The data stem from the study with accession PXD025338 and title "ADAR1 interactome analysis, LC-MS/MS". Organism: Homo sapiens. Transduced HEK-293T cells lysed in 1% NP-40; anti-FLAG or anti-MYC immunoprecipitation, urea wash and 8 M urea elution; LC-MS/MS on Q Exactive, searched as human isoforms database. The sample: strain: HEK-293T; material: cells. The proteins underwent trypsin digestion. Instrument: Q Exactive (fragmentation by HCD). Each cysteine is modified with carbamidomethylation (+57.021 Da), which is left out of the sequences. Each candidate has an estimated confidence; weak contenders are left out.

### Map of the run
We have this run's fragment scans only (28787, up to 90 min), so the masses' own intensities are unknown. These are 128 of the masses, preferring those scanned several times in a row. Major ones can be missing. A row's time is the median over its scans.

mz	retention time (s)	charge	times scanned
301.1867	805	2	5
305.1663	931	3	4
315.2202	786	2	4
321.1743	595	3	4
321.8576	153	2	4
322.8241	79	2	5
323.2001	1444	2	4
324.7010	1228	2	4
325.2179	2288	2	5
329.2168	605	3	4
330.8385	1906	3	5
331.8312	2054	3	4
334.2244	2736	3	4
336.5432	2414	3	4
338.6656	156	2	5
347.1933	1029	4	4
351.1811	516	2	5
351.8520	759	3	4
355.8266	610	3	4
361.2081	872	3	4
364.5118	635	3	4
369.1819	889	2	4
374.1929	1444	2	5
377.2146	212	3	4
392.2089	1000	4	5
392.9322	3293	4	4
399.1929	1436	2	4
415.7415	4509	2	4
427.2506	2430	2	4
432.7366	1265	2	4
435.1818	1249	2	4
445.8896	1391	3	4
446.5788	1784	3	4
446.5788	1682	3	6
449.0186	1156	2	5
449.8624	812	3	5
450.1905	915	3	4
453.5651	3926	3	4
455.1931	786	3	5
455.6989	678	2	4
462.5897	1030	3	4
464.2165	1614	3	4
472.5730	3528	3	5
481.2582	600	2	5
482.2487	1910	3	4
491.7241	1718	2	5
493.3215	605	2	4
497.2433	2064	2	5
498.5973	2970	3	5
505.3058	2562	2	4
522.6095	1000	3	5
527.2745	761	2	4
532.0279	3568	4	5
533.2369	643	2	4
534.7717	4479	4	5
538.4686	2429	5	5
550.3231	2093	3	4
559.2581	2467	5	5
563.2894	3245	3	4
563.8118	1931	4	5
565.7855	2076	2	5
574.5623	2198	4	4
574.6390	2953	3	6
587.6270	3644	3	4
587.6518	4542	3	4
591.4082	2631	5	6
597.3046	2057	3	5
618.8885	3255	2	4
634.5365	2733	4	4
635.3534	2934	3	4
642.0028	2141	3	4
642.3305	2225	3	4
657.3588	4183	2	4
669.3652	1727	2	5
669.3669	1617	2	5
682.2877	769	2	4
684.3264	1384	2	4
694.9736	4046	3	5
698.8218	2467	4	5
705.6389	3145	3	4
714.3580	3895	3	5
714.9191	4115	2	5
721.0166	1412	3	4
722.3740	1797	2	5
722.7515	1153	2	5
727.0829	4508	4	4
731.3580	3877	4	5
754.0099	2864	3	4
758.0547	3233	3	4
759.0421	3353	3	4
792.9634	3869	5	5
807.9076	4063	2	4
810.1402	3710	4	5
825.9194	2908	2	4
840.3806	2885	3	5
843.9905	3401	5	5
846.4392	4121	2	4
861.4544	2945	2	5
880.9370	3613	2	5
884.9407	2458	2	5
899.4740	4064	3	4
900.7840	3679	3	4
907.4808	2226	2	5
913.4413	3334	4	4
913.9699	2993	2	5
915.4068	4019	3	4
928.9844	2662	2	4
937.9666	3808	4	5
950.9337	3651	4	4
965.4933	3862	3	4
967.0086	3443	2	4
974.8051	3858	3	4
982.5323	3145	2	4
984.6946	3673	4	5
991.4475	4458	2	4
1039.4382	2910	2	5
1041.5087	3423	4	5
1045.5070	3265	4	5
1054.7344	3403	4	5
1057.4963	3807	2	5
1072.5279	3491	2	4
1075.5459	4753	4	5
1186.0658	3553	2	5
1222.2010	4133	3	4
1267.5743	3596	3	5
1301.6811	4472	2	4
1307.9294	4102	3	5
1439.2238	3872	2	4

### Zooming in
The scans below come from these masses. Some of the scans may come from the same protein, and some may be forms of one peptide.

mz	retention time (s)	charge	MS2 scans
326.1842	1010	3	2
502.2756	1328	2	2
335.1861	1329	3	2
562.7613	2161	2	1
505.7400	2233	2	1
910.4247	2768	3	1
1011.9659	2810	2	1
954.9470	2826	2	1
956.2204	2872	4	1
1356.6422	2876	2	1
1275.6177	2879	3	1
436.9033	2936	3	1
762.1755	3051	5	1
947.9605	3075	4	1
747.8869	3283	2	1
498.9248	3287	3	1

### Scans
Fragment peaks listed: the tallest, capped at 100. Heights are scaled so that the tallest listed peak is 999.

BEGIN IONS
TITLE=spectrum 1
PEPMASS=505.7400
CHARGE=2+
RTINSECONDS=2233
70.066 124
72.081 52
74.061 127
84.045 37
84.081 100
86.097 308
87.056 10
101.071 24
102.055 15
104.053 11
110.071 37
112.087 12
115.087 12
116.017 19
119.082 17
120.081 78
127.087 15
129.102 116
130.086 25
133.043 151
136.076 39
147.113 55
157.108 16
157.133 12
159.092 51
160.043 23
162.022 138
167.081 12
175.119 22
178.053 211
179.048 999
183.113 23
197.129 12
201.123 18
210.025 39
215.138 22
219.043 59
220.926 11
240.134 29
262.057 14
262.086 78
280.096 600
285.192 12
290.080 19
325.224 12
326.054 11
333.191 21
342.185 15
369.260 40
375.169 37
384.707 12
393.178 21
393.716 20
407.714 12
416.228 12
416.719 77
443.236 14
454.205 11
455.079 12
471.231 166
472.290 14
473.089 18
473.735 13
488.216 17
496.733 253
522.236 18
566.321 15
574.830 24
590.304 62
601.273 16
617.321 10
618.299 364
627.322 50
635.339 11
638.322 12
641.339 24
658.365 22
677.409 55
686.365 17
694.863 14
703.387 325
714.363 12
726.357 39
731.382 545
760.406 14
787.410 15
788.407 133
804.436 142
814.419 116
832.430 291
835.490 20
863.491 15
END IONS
Call: RNAEFLTC
Confidence: confident
Not ruled out: none found
Explained peaks:
- 74.061: immonium T
- 84.045: immonium E-H2O
- 86.097: immonium L/I
- 87.056: immonium N
- 102.055: immonium E
- 112.087: immonium R-NH3
- 120.081: immonium F
- 133.043: immonium C(cam)
- 179.048: y1+
- 197.129: int LT-H2O
- 215.138: int LT
- 262.086: y2-H2O+
- 280.096: y2+
- 342.185: b3+
- 375.169: y3-H2O+
- 393.178: y3+
- 407.714: b7-H2O++
- 416.719: b7++
- 443.236: a4+
- 454.205: b4-NH3+
- 471.231: b4+
- 496.733: precursor-H2O++
- 522.236: y4-H2O+
- 590.304: a5+
- 601.273: b5-NH3+
- 618.299: b5+
- 703.387: a6+
- 714.363: b6-NH3+
- 731.382: b6+
- 804.436: a7+
- 814.419: b7-H2O+
- 832.430: b7+

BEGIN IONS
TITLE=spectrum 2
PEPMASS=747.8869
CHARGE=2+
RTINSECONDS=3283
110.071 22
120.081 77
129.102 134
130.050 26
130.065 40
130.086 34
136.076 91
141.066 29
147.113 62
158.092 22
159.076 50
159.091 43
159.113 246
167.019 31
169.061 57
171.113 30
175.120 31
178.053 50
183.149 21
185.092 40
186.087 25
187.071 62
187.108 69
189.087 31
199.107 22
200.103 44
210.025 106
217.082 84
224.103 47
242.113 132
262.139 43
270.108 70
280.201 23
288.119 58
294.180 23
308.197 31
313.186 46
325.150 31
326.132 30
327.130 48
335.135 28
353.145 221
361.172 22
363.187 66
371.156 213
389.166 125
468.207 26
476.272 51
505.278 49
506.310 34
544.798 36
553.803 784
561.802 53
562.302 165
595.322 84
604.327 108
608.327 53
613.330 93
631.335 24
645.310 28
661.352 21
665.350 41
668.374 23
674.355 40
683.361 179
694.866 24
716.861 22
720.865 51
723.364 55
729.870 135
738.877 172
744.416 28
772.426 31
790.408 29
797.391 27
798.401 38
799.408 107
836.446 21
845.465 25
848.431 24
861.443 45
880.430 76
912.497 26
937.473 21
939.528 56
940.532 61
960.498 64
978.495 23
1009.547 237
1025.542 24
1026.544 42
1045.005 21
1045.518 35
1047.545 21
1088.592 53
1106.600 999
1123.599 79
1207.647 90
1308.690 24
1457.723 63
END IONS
Call: Q(+0.98)GTTPPIWHLTDK
Confidence: confident
Not ruled out: none found
Explained peaks:
- 110.071: immonium H
- 129.102: y1-H2O+
- 130.086: y1-NH3+
- 147.113: y1+
- 159.076: a2+
- 159.091: immonium W
- 169.061: b2-H2O+
- 171.113: int TP-CO
- 187.071: b2+
- 189.087: int TD-CO
- 199.107: int TP
- 217.082: int TD
- 262.139: y2+
- 270.108: b3-H2O+
- 288.119: b3+
- 308.197: int PPI
- 361.172: a4+
- 363.187: y3+
- 371.156: b4-H2O+
- 389.166: b4+
- 468.207: b5-H2O+
- 476.272: y4+
- 505.278: y8++
- 544.798: y9-H2O++
- 553.803: y9++
- 595.322: y5-H2O+
- 604.327: y10++
- 613.330: y5+
- 631.335: int PPIWH
- 674.355: y12-H2O++
- 683.361: y12++
- 738.877: precursor-H2O++
- 744.416: int PPIWHL
- 799.408: y6+
- 912.497: y7+
- 1009.547: y8+
- 1088.592: y9-H2O+
- 1106.600: y9+
- 1207.647: y10+
- 1308.690: y11+

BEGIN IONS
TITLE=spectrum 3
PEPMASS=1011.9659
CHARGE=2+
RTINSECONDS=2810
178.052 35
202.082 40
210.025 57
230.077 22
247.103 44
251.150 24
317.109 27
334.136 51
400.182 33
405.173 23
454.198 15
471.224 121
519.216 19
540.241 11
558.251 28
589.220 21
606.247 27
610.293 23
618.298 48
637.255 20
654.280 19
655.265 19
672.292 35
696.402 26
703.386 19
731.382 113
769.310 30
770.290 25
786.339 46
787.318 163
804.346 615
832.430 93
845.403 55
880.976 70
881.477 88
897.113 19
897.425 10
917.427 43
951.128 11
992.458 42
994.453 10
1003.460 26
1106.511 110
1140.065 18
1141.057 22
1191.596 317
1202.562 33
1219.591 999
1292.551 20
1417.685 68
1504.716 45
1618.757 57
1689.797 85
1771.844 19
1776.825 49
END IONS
Against scan 1, the neutral mass is about 1012.45 Da heavier. Recurring here: that scan's b5+, b6+ and b7+. Moved by the same mass: that scan's y2+ to 1292.551 (y12+ here).
Call: RNAEFLTCNIPTSNASNN
Confidence: confident
Not ruled out: none found
Explained peaks:
- 202.082: int SN
- 230.077: y2-NH3+
- 247.103: y2+
- 317.109: y3-NH3+
- 334.136: y3+
- 400.182: int PTSN
- 405.173: y4+
- 519.216: y5+
- 558.251: int PTSNAS
- 589.220: y6-NH3+
- 606.247: y6+
- 610.293: b10++
- 618.298: b5+
- 703.386: a6+
- 731.382: b6+
- 786.339: y8-H2O+
- 787.318: y8-NH3+
- 804.346: y8+
- 832.430: b7+
- 845.403: b15++
- 917.427: y9+
- 992.458: b8+
- 1003.460: precursor-NH3++
- 1106.511: b9+
- 1191.596: a10+
- 1202.562: b10-NH3+
- 1219.591: b10+
- 1292.551: y12+
- 1417.685: b12+
- 1504.716: b13+
- 1618.757: b14+
- 1689.797: b15+
- 1776.825: b16+

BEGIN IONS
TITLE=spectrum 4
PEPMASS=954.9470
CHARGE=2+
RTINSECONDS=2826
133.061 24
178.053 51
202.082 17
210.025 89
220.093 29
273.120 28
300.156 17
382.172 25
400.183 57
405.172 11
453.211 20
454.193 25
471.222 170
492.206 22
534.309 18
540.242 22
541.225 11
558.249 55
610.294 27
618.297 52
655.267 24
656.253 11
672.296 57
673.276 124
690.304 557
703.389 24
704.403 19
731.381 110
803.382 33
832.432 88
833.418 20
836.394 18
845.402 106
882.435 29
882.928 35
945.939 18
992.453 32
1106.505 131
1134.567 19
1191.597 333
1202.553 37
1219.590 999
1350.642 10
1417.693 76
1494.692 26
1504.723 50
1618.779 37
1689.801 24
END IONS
Against scan 3, this peptide measures about 114.04 Da lighter. Shared peaks include that scan's b9+, b10+, b10++, b12+, b13+, b14+, b15+ and b15++. Moved by the same mass: that scan's y2+ to 133.061 (y1+ here), y3+ to 220.093 (y2+ here), y5+ to 405.172 (y4+ here), y6+ to 492.206 (y5+ here), y8+ to 690.304 (y7+ here).
Call: RNAEFLTCNIPTSNASN
Confidence: confident
Not ruled out: none found
Explained peaks:
- 133.061: y1+
- 202.082: y2-H2O+
- 220.093: y2+
- 273.120: y3-H2O+
- 400.183: int PTSN
- 405.172: y4+
- 471.222: int PTSNA
- 492.206: y5+
- 558.249: int PTSNAS
- 610.294: b10++
- 618.297: b5+
- 672.296: y7-H2O+
- 673.276: y7-NH3+
- 690.304: y7+
- 703.389: a6+
- 731.381: b6+
- 803.382: y8+
- 832.432: b7+
- 836.394: b15-H2O++
- 845.402: b15++
- 945.939: precursor-H2O++
- 992.453: b8+
- 1106.505: b9+
- 1191.597: a10+
- 1202.553: b10-NH3+
- 1219.590: b10+
- 1417.693: b12+
- 1504.723: b13+
- 1618.779: b14+
- 1689.801: b15+

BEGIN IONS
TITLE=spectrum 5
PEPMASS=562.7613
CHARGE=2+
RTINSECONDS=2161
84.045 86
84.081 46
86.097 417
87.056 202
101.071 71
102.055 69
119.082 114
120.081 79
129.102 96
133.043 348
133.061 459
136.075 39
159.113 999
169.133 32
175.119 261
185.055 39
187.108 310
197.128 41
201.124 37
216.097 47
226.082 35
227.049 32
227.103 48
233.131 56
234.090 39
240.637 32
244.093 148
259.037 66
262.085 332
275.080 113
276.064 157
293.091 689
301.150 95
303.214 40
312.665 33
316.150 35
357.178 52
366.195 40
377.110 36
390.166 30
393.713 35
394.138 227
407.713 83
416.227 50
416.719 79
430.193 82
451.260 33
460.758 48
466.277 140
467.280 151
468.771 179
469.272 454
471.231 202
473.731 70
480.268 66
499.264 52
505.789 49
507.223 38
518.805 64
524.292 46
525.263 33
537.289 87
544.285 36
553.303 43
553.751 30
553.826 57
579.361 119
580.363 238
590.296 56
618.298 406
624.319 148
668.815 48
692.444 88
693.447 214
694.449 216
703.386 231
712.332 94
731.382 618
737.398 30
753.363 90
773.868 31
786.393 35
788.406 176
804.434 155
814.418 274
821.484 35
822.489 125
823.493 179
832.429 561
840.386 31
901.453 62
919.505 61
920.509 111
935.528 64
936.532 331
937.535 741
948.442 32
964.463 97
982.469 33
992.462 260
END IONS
Relative to scan 1, the neutral mass is about 114.04 Da heavier. The peaks in common include that scan's b4+, b5+, b6+, b7+ and b7++. Shifted by that mass: that scan's y1+ to 293.091 (y2+ here), y2+ to 394.138 (y3+ here), y3+ to 507.223 (y4+ here).
Call: RNAEFLTCN
Confidence: confident
Not ruled out: none found
Explained peaks:
- 84.045: immonium E-H2O
- 86.097: immonium L/I
- 87.056: immonium N
- 102.055: immonium E
- 120.081: immonium F
- 133.043: immonium C(cam)
- 133.061: y1+
- 275.080: y2-H2O+
- 276.064: y2-NH3+
- 293.091: y2+
- 366.195: b6++
- 377.110: y3-NH3+
- 394.138: y3+
- 407.713: b7-H2O++
- 416.719: b7++
- 471.231: b4+
- 507.223: y4+
- 553.751: precursor-H2O++
- 618.298: b5+
- 703.386: a6+
- 731.382: b6+
- 804.434: a7+
- 814.418: b7-H2O+
- 832.429: b7+
- 964.463: a8+
- 992.462: b8+

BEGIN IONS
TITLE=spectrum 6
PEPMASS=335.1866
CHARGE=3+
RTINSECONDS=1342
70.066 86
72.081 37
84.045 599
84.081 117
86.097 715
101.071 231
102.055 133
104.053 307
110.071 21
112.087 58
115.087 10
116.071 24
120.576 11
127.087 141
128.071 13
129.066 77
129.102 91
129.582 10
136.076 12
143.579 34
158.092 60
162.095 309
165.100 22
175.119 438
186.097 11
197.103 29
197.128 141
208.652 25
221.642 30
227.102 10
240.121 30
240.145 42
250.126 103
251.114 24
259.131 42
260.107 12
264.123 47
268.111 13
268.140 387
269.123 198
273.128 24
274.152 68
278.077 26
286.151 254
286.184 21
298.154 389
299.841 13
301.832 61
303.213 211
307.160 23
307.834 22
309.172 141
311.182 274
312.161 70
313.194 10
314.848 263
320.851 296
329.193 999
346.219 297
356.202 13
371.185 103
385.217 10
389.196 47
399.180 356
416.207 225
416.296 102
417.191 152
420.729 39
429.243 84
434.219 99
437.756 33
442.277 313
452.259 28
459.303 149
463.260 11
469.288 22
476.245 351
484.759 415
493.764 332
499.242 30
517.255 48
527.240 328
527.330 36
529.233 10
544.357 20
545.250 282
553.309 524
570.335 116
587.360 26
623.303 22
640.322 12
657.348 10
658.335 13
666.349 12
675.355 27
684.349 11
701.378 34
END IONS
Call: ERMQIK(+43.01)R
Confidence: fairly confident
Not ruled out: none found
Explained peaks:
- 84.045: immonium E-H2O
- 86.097: immonium L/I
- 101.071: immonium Q
- 102.055: a1+
- 104.053: immonium M
- 112.087: immonium R-NH3
- 143.579: b2++
- 158.092: y1-NH3+
- 165.100: y2-NH3++
- 175.119: y1+
- 221.642: y3-NH3++
- 260.107: int MQ
- 264.123: b4-H2O++
- 268.140: b2-H2O+
- 269.123: b2-NH3+
- 273.128: b4++
- 286.151: b2+
- 329.193: y2-NH3+
- 346.219: y2+
- 389.196: a3+
- 399.180: b3-H2O+
- 416.207: int RMQ
- 417.191: b3+
- 429.243: y6-NH3++
- 437.756: y6++
- 442.277: y3-NH3+
- 459.303: y3+
- 517.255: a4+
- 527.240: b4-H2O+
- 545.250: b4+
- 570.335: y4-NH3+
- 587.360: y4+
- 640.322: b5-H2O+
- 658.335: b5+
- 701.378: y5-NH3+

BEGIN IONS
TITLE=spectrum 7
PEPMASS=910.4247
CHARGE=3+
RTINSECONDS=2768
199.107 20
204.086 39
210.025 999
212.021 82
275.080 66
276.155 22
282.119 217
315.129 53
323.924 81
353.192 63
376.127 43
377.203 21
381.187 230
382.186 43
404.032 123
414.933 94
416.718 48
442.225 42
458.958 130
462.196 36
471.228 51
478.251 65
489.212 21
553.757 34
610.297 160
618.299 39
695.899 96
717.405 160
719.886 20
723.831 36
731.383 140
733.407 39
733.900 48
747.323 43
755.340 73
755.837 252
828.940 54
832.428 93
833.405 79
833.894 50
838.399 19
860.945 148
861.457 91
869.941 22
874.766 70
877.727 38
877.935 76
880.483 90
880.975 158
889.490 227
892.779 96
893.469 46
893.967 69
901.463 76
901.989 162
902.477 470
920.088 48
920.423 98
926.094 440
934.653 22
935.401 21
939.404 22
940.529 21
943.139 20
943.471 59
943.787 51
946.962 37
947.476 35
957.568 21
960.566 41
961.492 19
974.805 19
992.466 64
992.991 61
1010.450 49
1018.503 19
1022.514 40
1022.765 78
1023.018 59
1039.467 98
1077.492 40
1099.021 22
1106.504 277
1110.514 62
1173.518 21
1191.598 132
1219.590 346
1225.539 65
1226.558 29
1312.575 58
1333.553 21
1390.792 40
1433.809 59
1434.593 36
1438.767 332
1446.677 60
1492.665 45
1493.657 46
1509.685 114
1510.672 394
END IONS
Against scan 3, this peptide measures about 706.34 Da heavier. Shared peaks include that scan's b5+, b6+, b7+, b8+, b9+, b10+ and b10++. Shifted by that mass: scan 3's y5+ to 1225.539 (y11+ here), y6+ to 1312.575 (y12+ here), y8+ to 1510.672 (y14+ here).
Call: RNAEFLTCNIPTSN(+0.98)ASNNM(+15.99)VTTEK
Confidence: confident
Not ruled out: none found
Explained peaks:
- 276.155: y2+
- 315.129: int NAE
- 376.127: int TCN
- 377.203: y3+
- 416.718: b7++
- 462.196: int NAEF
- 471.228: b4+
- 478.251: y4+
- 489.212: int LTCN
- 553.757: b9++
- 610.297: b10++
- 618.299: b5+
- 731.383: b6+
- 747.323: y14-NH3++
- 755.837: y14++
- 832.428: b7+
- 838.399: y7+
- 935.401: y8-NH3+
- 992.466: b8+
- 1039.467: y9+
- 1106.504: b9+
- 1110.514: y10+
- 1191.598: a10+
- 1219.590: b10+
- 1225.539: y11+
- 1312.575: y12+
- 1446.677: y14-CH4SO+
- 1492.665: y14-H2O+
- 1493.657: y14-NH3+
- 1510.672: y14+

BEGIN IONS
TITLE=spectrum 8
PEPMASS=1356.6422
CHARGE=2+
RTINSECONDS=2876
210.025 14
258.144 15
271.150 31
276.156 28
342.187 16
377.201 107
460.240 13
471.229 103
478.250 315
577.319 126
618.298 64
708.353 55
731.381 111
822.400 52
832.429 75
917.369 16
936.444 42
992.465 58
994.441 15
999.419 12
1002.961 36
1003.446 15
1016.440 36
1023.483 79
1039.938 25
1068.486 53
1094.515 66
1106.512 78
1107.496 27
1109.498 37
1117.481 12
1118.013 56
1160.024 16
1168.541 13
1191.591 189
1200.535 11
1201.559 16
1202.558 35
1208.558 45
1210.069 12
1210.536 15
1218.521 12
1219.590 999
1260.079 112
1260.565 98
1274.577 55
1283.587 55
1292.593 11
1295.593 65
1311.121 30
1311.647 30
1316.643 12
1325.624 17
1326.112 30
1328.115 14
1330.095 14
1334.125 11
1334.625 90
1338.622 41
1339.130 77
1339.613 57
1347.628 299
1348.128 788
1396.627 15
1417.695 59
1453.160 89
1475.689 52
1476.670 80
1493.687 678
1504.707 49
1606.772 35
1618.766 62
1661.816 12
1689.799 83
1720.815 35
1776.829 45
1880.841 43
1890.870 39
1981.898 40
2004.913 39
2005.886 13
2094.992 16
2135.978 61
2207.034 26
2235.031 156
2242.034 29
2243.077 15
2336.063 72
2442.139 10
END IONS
Against scan 3, the neutral mass is about 689.35 Da heavier. The peaks in common include that scan's b8+, b9+, b10+, b12+, b13+, b14+, b15+ and b16+. Shifted by that mass: scan 3's y2+ to 936.444 (y8+ here), y3+ to 1023.483 (y9+ here), y4+ to 1094.515 (y10+ here), y5+ to 1208.558 (y11+ here), y6+ to 1295.593 (y12+ here).
Call: RNAEFLTCNIPTSNASNNMVTTEK
Confidence: confident
Not ruled out: none found
Explained peaks:
- 258.144: y2-H2O+
- 271.150: b2+
- 276.156: y2+
- 342.187: b3+
- 377.201: y3+
- 460.240: y4-H2O+
- 471.229: b4+
- 478.250: y4+
- 577.319: y5+
- 618.298: b5+
- 708.353: y6+
- 731.381: b6+
- 822.400: y7+
- 832.429: b7+
- 936.444: y8+
- 992.465: b8+
- 994.441: b18-NH3++
- 1002.961: b18++
- 1023.483: y9+
- 1068.486: b19++
- 1094.515: y10+
- 1106.512: b9+
- 1109.498: b20-NH3++
- 1118.013: b20++
- 1160.024: b21-NH3++
- 1168.541: b21++
- 1191.591: a10+
- 1202.558: b10-NH3+
- 1208.558: y11+
- 1210.069: b22-H2O++
- 1210.536: b22-NH3++
- 1219.590: b10+
- 1274.577: b23-H2O++
- 1283.587: b23++
- 1295.593: y12+
- 1316.643: b11+
- 1347.628: precursor-H2O++
- 1348.128: precursor-NH3++
- 1396.627: y13+
- 1417.695: b12+
- 1475.689: y14-H2O+
- 1476.670: y14-NH3+
- 1493.687: y14+
- 1504.707: b13+
- 1606.772: y15+
- 1618.766: b14+
- 1689.799: b15+
- 1720.815: y16+
- 1776.829: b16+
- 1880.841: y17+
- 1890.870: b17+
- 1981.898: y18+
- 2004.913: b18+
- 2094.992: y19+
- 2135.978: b19+
- 2207.034: a20+
- 2235.031: b20+
- 2242.034: y20+
- 2336.063: b21+
- 2442.139: y22+

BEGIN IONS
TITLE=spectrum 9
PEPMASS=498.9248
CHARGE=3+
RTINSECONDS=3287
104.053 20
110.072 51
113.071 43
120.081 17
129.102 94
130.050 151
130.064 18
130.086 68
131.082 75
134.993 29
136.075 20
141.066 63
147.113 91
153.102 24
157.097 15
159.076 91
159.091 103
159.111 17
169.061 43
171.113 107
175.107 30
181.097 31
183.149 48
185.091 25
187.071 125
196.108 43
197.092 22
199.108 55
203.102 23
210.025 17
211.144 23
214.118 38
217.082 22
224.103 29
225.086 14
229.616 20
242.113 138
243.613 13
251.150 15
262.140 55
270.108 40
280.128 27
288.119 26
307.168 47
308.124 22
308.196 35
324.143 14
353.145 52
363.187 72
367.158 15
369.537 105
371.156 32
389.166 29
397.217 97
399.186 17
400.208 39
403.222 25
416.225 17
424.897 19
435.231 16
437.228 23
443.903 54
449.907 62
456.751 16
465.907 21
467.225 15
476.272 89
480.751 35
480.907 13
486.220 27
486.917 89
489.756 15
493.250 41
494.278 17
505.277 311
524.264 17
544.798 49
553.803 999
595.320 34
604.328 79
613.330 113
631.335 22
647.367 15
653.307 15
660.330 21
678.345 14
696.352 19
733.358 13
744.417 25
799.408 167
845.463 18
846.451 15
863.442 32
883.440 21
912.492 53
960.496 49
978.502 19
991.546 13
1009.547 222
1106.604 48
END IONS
Same neutral mass as scan 2, in a different charge state and at about the same time. Shared peaks include scan 2's y5+, y6+, y7+, y8+, y8++, y9+, y9++ and y10++.
Call: Q(+0.98)GTTPPIWHLTDK
Confidence: confident
Not ruled out: none found
Explained peaks:
- 110.072: immonium H
- 129.102: y1-H2O+
- 130.086: y1-NH3+
- 147.113: y1+
- 159.076: a2+
- 159.091: immonium W
- 169.061: b2-H2O+
- 171.113: int TP-CO
- 175.107: int TT-CO
- 181.097: int TP-H2O
- 183.149: int PI-CO
- 185.091: int TT-H2O
- 187.071: b2+
- 199.108: int TP
- 203.102: int TT
- 211.144: int PI
- 217.082: int TD
- 251.150: int HL
- 262.140: y2+
- 270.108: b3-H2O+
- 288.119: b3+
- 307.168: y5++
- 308.196: int PPI
- 324.143: int WH
- 363.187: y3+
- 371.156: b4-H2O+
- 389.166: b4+
- 400.208: y6++
- 403.222: y10+++
- 437.228: int IWH
- 456.751: y7++
- 467.225: int HLTD
- 476.272: y4+
- 486.220: b5+
- 493.250: precursor-NH3+++
- 494.278: int PPIW
- 505.277: y8++
- 544.798: y9-H2O++
- 553.803: y9++
- 595.320: y5-H2O+
- 604.328: y10++
- 613.330: y5+
- 631.335: int PPIWH
- 647.367: int PIWHL
- 678.345: b7-H2O+
- 696.352: b7+
- 744.417: int PPIWHL
- 799.408: y6+
- 912.492: y7+
- 1009.547: y8+
- 1106.604: y9+

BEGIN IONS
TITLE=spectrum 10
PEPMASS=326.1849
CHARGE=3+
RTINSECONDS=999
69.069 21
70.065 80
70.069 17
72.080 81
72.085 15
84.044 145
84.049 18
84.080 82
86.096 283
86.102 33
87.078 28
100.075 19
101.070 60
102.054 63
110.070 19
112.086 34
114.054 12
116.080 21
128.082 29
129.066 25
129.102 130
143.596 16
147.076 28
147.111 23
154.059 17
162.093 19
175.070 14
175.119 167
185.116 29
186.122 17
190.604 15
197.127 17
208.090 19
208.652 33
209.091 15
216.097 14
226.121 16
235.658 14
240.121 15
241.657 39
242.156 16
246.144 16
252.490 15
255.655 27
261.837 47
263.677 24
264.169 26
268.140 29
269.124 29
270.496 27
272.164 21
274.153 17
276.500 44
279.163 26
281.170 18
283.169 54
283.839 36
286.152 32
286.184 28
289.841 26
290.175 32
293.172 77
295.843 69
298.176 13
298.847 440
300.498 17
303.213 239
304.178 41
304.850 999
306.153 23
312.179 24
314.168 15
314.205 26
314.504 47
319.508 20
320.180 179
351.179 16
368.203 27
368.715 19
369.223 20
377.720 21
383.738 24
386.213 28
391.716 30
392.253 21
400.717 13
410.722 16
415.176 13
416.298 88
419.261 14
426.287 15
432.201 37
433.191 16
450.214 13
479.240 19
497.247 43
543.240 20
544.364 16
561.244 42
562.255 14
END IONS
Call: ERM(+15.99)QIKR
Confidence: confident
Not ruled out: none found
Explained peaks:
- 84.044: immonium E-H2O
- 84.080: immonium K-NH3
- 86.096: immonium L/I
- 101.070: immonium Q
- 102.054: a1+
- 112.086: immonium R-NH3
- 143.596: y2-NH3++
- 175.119: y1+
- 208.090: b3-H2O++
- 208.652: y3++
- 264.169: y4-NH3++
- 268.140: b2-H2O+
- 269.124: b2-NH3+
- 283.169: y6+++
- 286.152: b2+
- 286.184: y2-NH3+
- 303.213: y2+
- 304.850: precursor-CH4SO+++
- 320.180: precursor-H2O+++
- 415.176: b3-H2O+
- 416.298: y3+
- 432.201: int RM(+15.99)Q
- 497.247: b4-CH4SO+
- 561.244: b4+

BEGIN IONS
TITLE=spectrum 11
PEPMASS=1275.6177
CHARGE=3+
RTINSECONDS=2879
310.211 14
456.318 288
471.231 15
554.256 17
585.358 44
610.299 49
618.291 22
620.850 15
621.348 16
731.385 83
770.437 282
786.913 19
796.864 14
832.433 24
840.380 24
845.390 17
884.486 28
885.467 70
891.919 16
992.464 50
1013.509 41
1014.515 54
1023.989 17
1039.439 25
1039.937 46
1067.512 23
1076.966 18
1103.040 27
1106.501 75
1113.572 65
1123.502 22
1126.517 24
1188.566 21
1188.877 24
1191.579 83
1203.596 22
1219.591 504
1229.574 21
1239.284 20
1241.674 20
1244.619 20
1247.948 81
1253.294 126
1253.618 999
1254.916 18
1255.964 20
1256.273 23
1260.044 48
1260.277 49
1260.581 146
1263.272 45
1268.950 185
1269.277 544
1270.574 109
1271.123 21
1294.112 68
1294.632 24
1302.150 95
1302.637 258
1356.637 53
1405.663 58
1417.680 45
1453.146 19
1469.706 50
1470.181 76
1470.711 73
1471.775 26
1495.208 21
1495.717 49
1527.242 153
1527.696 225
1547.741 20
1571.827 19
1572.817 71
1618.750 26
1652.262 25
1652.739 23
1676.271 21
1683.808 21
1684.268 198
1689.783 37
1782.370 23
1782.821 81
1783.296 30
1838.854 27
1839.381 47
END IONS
Call: RNAEFLTCNIPTSNASNNM(+15.99)VTTEKVEN(+0.98)GQEPVIK picked at isotope +2
Confidence: fairly confident
Not ruled out: none found
Explained peaks:
- 310.211: int PVI
- 456.318: y4+
- 471.231: b4+
- 585.358: y5+
- 610.299: b10++
- 618.291: b5+
- 621.348: y11++
- 731.385: b6+
- 770.437: y7+
- 786.913: y14++
- 832.433: b7+
- 845.390: b15++
- 885.467: y8+
- 992.464: b8+
- 1014.515: y9+
- 1023.989: y18++
- 1067.512: y19++
- 1103.040: y20++
- 1106.501: b9+
- 1113.572: y10+
- 1203.596: y22++
- 1219.591: b10+
- 1241.674: y11+
- 1253.618: precursor-CH4SO+++
- 1268.950: precursor-H2O+++
- 1269.277: precursor-NH3+++
- 1294.112: y24-NH3++
- 1302.637: y24++
- 1417.680: b12+
- 1469.706: b26++
- 1471.775: y13+
- 1572.817: y14+
- 1618.750: b14+
- 1684.268: b30++
- 1689.783: b15+
- 1838.854: b33++

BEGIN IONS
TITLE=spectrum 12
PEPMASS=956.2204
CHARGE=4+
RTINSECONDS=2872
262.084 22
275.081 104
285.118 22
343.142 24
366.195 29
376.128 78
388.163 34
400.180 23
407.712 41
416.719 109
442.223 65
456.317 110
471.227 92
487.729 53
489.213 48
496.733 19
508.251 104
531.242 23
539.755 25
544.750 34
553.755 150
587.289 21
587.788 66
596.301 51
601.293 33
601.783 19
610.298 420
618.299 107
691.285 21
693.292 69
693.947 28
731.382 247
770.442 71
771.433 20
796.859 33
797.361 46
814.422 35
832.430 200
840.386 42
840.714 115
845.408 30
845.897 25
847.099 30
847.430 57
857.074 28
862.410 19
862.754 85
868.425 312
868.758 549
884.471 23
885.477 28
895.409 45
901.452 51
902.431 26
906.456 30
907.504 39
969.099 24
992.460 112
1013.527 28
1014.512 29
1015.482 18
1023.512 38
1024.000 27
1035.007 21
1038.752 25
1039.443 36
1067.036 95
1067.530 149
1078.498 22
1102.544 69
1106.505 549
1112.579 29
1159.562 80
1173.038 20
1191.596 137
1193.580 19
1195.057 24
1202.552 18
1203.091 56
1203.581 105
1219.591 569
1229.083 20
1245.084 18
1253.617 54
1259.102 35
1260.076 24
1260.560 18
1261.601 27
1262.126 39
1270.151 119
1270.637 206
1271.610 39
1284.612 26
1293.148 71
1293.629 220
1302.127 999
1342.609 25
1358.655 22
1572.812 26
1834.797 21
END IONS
Compared with scan 7, this peptide measures about 1092.60 Da heavier. Recurring here: that scan's b6+, b7+, b7++, b8+, b9+, b9++, b10+ and b10++. Moved by the same mass, divided by the ion's charge: that scan's y14++ to 1302.127 (y24++ here).
Call: RNAEFLTCNIPTSNASNNM(+15.99)VTTEKVENGQEPVIK
Confidence: confident
Not ruled out: none found
Explained peaks:
- 262.084: int TC
- 275.081: int CN
- 366.195: b6++
- 376.128: int TCN
- 388.163: int CNI
- 400.180: int PTSN
- 407.712: b7-H2O++
- 416.719: b7++
- 456.317: y4+
- 471.227: b4+
- 487.729: b8-H2O++
- 489.213: int LTCN
- 496.733: b8++
- 544.750: b9-H2O++
- 553.755: b9++
- 601.293: b10-H2O++
- 601.783: b10-NH3++
- 610.298: b10++
- 618.299: b5+
- 731.382: b6+
- 770.442: y7+
- 814.422: b7-H2O+
- 832.430: b7+
- 845.408: b15++
- 868.425: y24+++
- 868.758: y24+++ 13C
- 884.471: y8+
- 992.460: b8+
- 1013.527: y9+
- 1014.512: y18-H2O++
- 1023.512: y18++
- 1067.036: y19++
- 1067.530: y19++ 13C
- 1102.544: y20++
- 1106.505: b9+
- 1112.579: y10+
- 1159.562: y21++
- 1191.596: a10+
- 1202.552: b10-NH3+
- 1203.091: y22++
- 1219.591: b10+
- 1245.084: y23-NH3++
- 1253.617: y23++
- 1293.629: y24-NH3++
- 1302.127: y24++

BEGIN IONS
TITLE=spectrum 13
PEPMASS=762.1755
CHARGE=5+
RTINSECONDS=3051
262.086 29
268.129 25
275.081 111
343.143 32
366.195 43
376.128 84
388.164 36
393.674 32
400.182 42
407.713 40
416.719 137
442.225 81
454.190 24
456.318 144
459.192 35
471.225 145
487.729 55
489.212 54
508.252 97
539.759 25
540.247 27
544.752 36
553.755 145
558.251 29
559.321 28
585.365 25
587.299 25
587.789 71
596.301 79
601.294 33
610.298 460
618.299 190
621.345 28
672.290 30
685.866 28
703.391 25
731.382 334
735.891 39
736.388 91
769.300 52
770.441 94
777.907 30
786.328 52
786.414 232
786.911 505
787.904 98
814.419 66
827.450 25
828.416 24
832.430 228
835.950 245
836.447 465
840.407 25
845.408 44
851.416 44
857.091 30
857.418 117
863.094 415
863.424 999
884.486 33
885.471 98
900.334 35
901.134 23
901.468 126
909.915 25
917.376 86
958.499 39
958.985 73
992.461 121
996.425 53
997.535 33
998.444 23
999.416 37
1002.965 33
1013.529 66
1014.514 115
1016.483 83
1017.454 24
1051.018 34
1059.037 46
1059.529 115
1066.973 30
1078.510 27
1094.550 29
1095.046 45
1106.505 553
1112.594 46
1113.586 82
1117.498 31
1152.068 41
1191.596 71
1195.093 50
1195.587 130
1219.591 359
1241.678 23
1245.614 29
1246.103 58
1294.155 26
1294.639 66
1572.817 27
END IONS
Against scan 12, this peptide measures about 15.01 Da lighter. Recurring here: that scan's b8+, b9+, b9++, b10+, b10++, b15++, y4+ and y7+. Moved by the same mass, divided by the ion's charge: scan 12's y19++ to 1059.529, y20++ to 1095.046, y21++ to 1152.068, y22++ to 1195.587, y23++ to 1246.103.
Call: RNAEFLTCNIPTSNASNNMVTTEKVEN(+0.98)GQEPVIK
Confidence: fairly confident
Not ruled out: none found
Explained peaks:
- 262.086: int TC
- 275.081: int CN
- 366.195: b6++
- 376.128: int TCN
- 388.164: int CNI
- 400.182: int PTSN
- 407.713: b7-H2O++
- 416.719: b7++
- 456.318: y4+
- 471.225: b4+
- 487.729: b8-H2O++
- 489.212: int LTCN
- 544.752: b9-H2O++
- 553.755: b9++
- 558.251: int PTSNAS
- 585.365: y5+
- 601.294: b10-H2O++
- 610.298: b10++
- 618.299: b5+
- 621.345: y11++
- 685.866: y12++
- 703.391: a6+
- 731.382: b6+
- 736.388: y13++
- 770.441: y7+
- 777.907: y14-H2O++
- 786.911: y14++
- 814.419: b7-H2O+
- 827.450: y15-H2O++
- 832.430: b7+
- 836.447: y15++
- 845.408: b15++
- 863.424: y24+++
- 885.471: y8+
- 901.134: y25+++
- 958.985: y17++
- 992.461: b8+
- 1002.965: b18++
- 1014.514: y9+
- 1051.018: y19-NH3++
- 1059.529: y19++
- 1078.510: a9+
- 1095.046: y20++
- 1106.505: b9+
- 1113.586: y10+
- 1152.068: y21++
- 1191.596: a10+
- 1195.587: y22++
- 1219.591: b10+
- 1241.678: y11+
- 1246.103: y23++
- 1294.639: y24++
- 1572.817: y14+

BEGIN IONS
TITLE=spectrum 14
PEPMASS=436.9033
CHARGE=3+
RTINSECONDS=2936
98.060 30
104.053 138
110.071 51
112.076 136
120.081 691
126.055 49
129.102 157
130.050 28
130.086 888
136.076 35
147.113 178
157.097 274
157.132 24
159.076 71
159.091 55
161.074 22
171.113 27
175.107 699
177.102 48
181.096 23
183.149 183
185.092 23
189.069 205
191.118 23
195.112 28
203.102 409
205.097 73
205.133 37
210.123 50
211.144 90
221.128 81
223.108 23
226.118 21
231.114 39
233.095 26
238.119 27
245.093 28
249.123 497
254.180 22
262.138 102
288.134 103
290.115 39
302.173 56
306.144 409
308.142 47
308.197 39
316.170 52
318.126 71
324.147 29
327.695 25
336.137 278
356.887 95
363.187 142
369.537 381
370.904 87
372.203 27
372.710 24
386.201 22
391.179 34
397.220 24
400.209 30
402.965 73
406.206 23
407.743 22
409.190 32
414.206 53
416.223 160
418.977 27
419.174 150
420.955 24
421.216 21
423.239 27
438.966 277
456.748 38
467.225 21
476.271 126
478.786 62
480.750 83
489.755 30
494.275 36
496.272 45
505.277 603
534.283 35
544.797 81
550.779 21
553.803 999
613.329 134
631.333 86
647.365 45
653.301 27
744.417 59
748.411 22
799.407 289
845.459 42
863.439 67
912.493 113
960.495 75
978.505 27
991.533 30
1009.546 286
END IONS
Compared with scan 9, the neutral mass is about 186.06 Da lighter. The peaks in common include scan 9's y5+, y6+, y6++, y7+, y7++, y8+, y8++ and y9++. Moved by the same mass: scan 9's b4+ to 203.102 (b2+ here).
Call: TTPPIWHLTDK
Confidence: confident
Not ruled out: none found
Explained peaks:
- 110.071: immonium H
- 129.102: y1-H2O+
- 130.086: y1-NH3+
- 147.113: y1+
- 159.091: immonium W
- 175.107: a2+
- 183.149: int PI-CO
- 185.092: b2-H2O+
- 195.112: int PP
- 203.102: b2+
- 211.144: int PI
- 262.138: y2+
- 308.197: int PPI
- 324.147: int WH
- 363.187: y3+
- 369.537: y9+++
- 397.220: int PIW
- 400.209: y6++
- 456.748: y7++
- 467.225: int HLTD
- 476.271: y4+
- 494.275: int PPIW
- 496.272: y8-H2O++
- 505.277: y8++
- 534.283: int PIWH
- 544.797: y9-H2O++
- 553.803: y9++
- 613.329: y5+
- 631.333: int PPIWH
- 647.365: int PIWHL
- 744.417: int PPIWHL
- 748.411: int PIWHLT
- 799.407: y6+
- 912.493: y7+
- 991.533: y8-H2O+
- 1009.546: y8+

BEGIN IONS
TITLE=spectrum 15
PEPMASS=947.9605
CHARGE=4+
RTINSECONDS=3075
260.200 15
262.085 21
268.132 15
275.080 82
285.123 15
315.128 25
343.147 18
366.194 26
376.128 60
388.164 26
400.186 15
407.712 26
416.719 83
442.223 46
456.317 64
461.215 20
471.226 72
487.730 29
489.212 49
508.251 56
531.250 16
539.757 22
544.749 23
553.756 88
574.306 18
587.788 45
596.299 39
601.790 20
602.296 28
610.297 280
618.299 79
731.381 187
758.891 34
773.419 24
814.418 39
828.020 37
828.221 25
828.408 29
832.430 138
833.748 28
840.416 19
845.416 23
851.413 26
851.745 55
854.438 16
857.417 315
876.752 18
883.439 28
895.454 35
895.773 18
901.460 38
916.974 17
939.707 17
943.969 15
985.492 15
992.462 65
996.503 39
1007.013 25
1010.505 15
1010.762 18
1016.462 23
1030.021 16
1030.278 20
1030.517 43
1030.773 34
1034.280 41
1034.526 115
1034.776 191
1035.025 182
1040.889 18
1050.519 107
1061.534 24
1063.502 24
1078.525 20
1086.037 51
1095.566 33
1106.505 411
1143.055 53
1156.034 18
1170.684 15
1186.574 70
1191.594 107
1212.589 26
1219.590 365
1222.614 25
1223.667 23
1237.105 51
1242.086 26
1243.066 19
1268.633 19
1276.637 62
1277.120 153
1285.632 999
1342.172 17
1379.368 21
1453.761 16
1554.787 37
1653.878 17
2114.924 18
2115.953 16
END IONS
Relative to scan 13, the neutral mass is about 18.03 Da lighter. Recurring here: scan 13's b7++, b8+, b9+, b9++, b10+, b10++, b15++ and y4+. Moved by the same mass, divided by the ion's charge: that scan's y9+ to 996.503, y10+ to 1095.566, y11+ to 1223.667, y14+ to 1554.787, y19++ to 1050.519.
Call: RNAEFLTCNIPTSNASNNMVTTEKVEN(-17.03)GQEPVIK
Confidence: tentative
Not ruled out: RNAEFLTCNIPTSNASNNMVTTEKVENGQ(-17.03)EPVIK (doubtful)
Same sequence; the site is what is uncertain.
Explained peaks under the best match:
- 260.200: y2+
- 262.085: int TC
- 275.080: int CN
- 315.128: int NAE
- 366.194: b6++
- 376.128: int TCN
- 388.164: int CNI
- 400.186: int PTSN
- 407.712: b7-H2O++
- 416.719: b7++
- 456.317: y4+
- 471.226: b4+
- 487.730: b8-H2O++
- 489.212: int LTCN
- 544.749: b9-H2O++
- 553.756: b9++
- 601.790: b10-NH3++
- 602.296: b10-NH3++ 13C
- 610.297: b10++
- 618.299: b5+
- 731.381: b6+
- 814.418: b7-H2O+
- 832.430: b7+
- 845.416: b15++
- 857.417: y24+++
- 992.462: b8+
- 996.503: y9+
- 1007.013: y18++
- 1050.519: y19++
- 1078.525: y10-NH3+
- 1086.037: y20++
- 1095.566: y10+
- 1106.505: b9+
- 1143.055: y21++
- 1186.574: y22++
- 1191.594: a10+
- 1219.590: b10+
- 1223.667: y11+
- 1237.105: y23++
- 1276.637: y24-H2O++
- 1277.120: y24-NH3++
- 1285.632: y24++
- 1342.172: y25++
- 1453.761: y13+
- 1554.787: y14+
- 1653.878: y15+

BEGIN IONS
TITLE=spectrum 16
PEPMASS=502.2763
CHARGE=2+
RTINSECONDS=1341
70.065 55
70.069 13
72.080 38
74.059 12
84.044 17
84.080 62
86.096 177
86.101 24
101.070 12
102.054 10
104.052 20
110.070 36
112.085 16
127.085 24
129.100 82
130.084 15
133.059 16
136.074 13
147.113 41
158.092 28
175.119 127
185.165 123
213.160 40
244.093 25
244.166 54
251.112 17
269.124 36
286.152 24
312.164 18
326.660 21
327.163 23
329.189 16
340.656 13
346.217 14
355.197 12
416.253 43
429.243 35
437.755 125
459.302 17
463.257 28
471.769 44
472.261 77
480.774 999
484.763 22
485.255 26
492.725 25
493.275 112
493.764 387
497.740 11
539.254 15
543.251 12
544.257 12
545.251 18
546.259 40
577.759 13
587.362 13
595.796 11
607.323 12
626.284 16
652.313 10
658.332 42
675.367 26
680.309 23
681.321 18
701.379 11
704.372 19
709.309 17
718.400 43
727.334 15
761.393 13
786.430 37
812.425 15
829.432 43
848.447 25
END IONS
The same neutral mass as scan 6, in a different charge state and at about the same time. The peaks in common include that scan's b2+, b4+, b5+, y1+, y2+, y3+, y4+ and y6++.
Call: ERMQIK(+43.01)R
Confidence: fairly confident
Not ruled out: none found
Explained peaks:
- 84.044: immonium E-H2O
- 86.096: immonium L/I
- 101.070: immonium Q
- 102.054: a1+
- 104.052: immonium M
- 112.085: immonium R-NH3
- 158.092: y1-NH3+
- 175.119: y1+
- 269.124: b2-NH3+
- 286.152: b2+
- 329.189: y2-NH3+
- 346.217: y2+
- 429.243: y6-NH3++
- 437.755: y6++
- 459.302: y3+
- 493.275: precursor-H2O++
- 493.764: precursor-NH3++
- 545.251: b4+
- 587.362: y4+
- 658.332: b5+
- 701.379: y5-NH3+
- 718.400: y5+
- 829.432: b6+

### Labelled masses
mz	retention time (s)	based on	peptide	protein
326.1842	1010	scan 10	ERM(+15.99)QIKR	ADAR
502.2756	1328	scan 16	ERMQIK(+43.01)R	ADAR
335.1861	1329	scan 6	ERMQIK(+43.01)R	ADAR
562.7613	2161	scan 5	RNAEFLTCN	ADAR
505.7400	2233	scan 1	RNAEFLTC	ADAR
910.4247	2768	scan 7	RNAEFLTCNIPTSN(+0.98)ASNNM(+15.99)VTTEK	ADAR
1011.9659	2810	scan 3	RNAEFLTCNIPTSNASNN	ADAR
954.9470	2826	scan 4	RNAEFLTCNIPTSNASN	ADAR
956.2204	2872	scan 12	RNAEFLTCNIPTSNASNNM(+15.99)VTTEKVENGQEPVIK	ADAR
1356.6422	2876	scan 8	RNAEFLTCNIPTSNASNNMVTTEK	ADAR
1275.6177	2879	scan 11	RNAEFLTCNIPTSNASNNM(+15.99)VTTEKVEN(+0.98)GQEPVIK picked at isotope +2	ADAR
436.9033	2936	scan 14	TTPPIWHLTDK	ADAR
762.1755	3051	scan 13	RNAEFLTCNIPTSNASNNMVTTEKVEN(+0.98)GQEPVIK	ADAR
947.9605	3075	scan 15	RNAEFLTCNIPTSNASNNMVTTEKVEN(-17.03)GQEPVIK (uncertain)	ADAR, if the peptide is right
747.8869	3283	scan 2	Q(+0.98)GTTPPIWHLTDK	ADAR
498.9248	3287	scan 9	Q(+0.98)GTTPPIWHLTDK	ADAR

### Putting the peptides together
- Scans 1, 2, 3, 4, 5, 6, 7, 8, 9, 10, 11, 12, 13, 14 and 16: 9 peptides of Double-stranded RNA-specific adenosine deaminase (ADAR, P55265). These scans cover residues 346-358, 361-367 and 385-418 of its 1226 residues. Scan 15 may belong here too.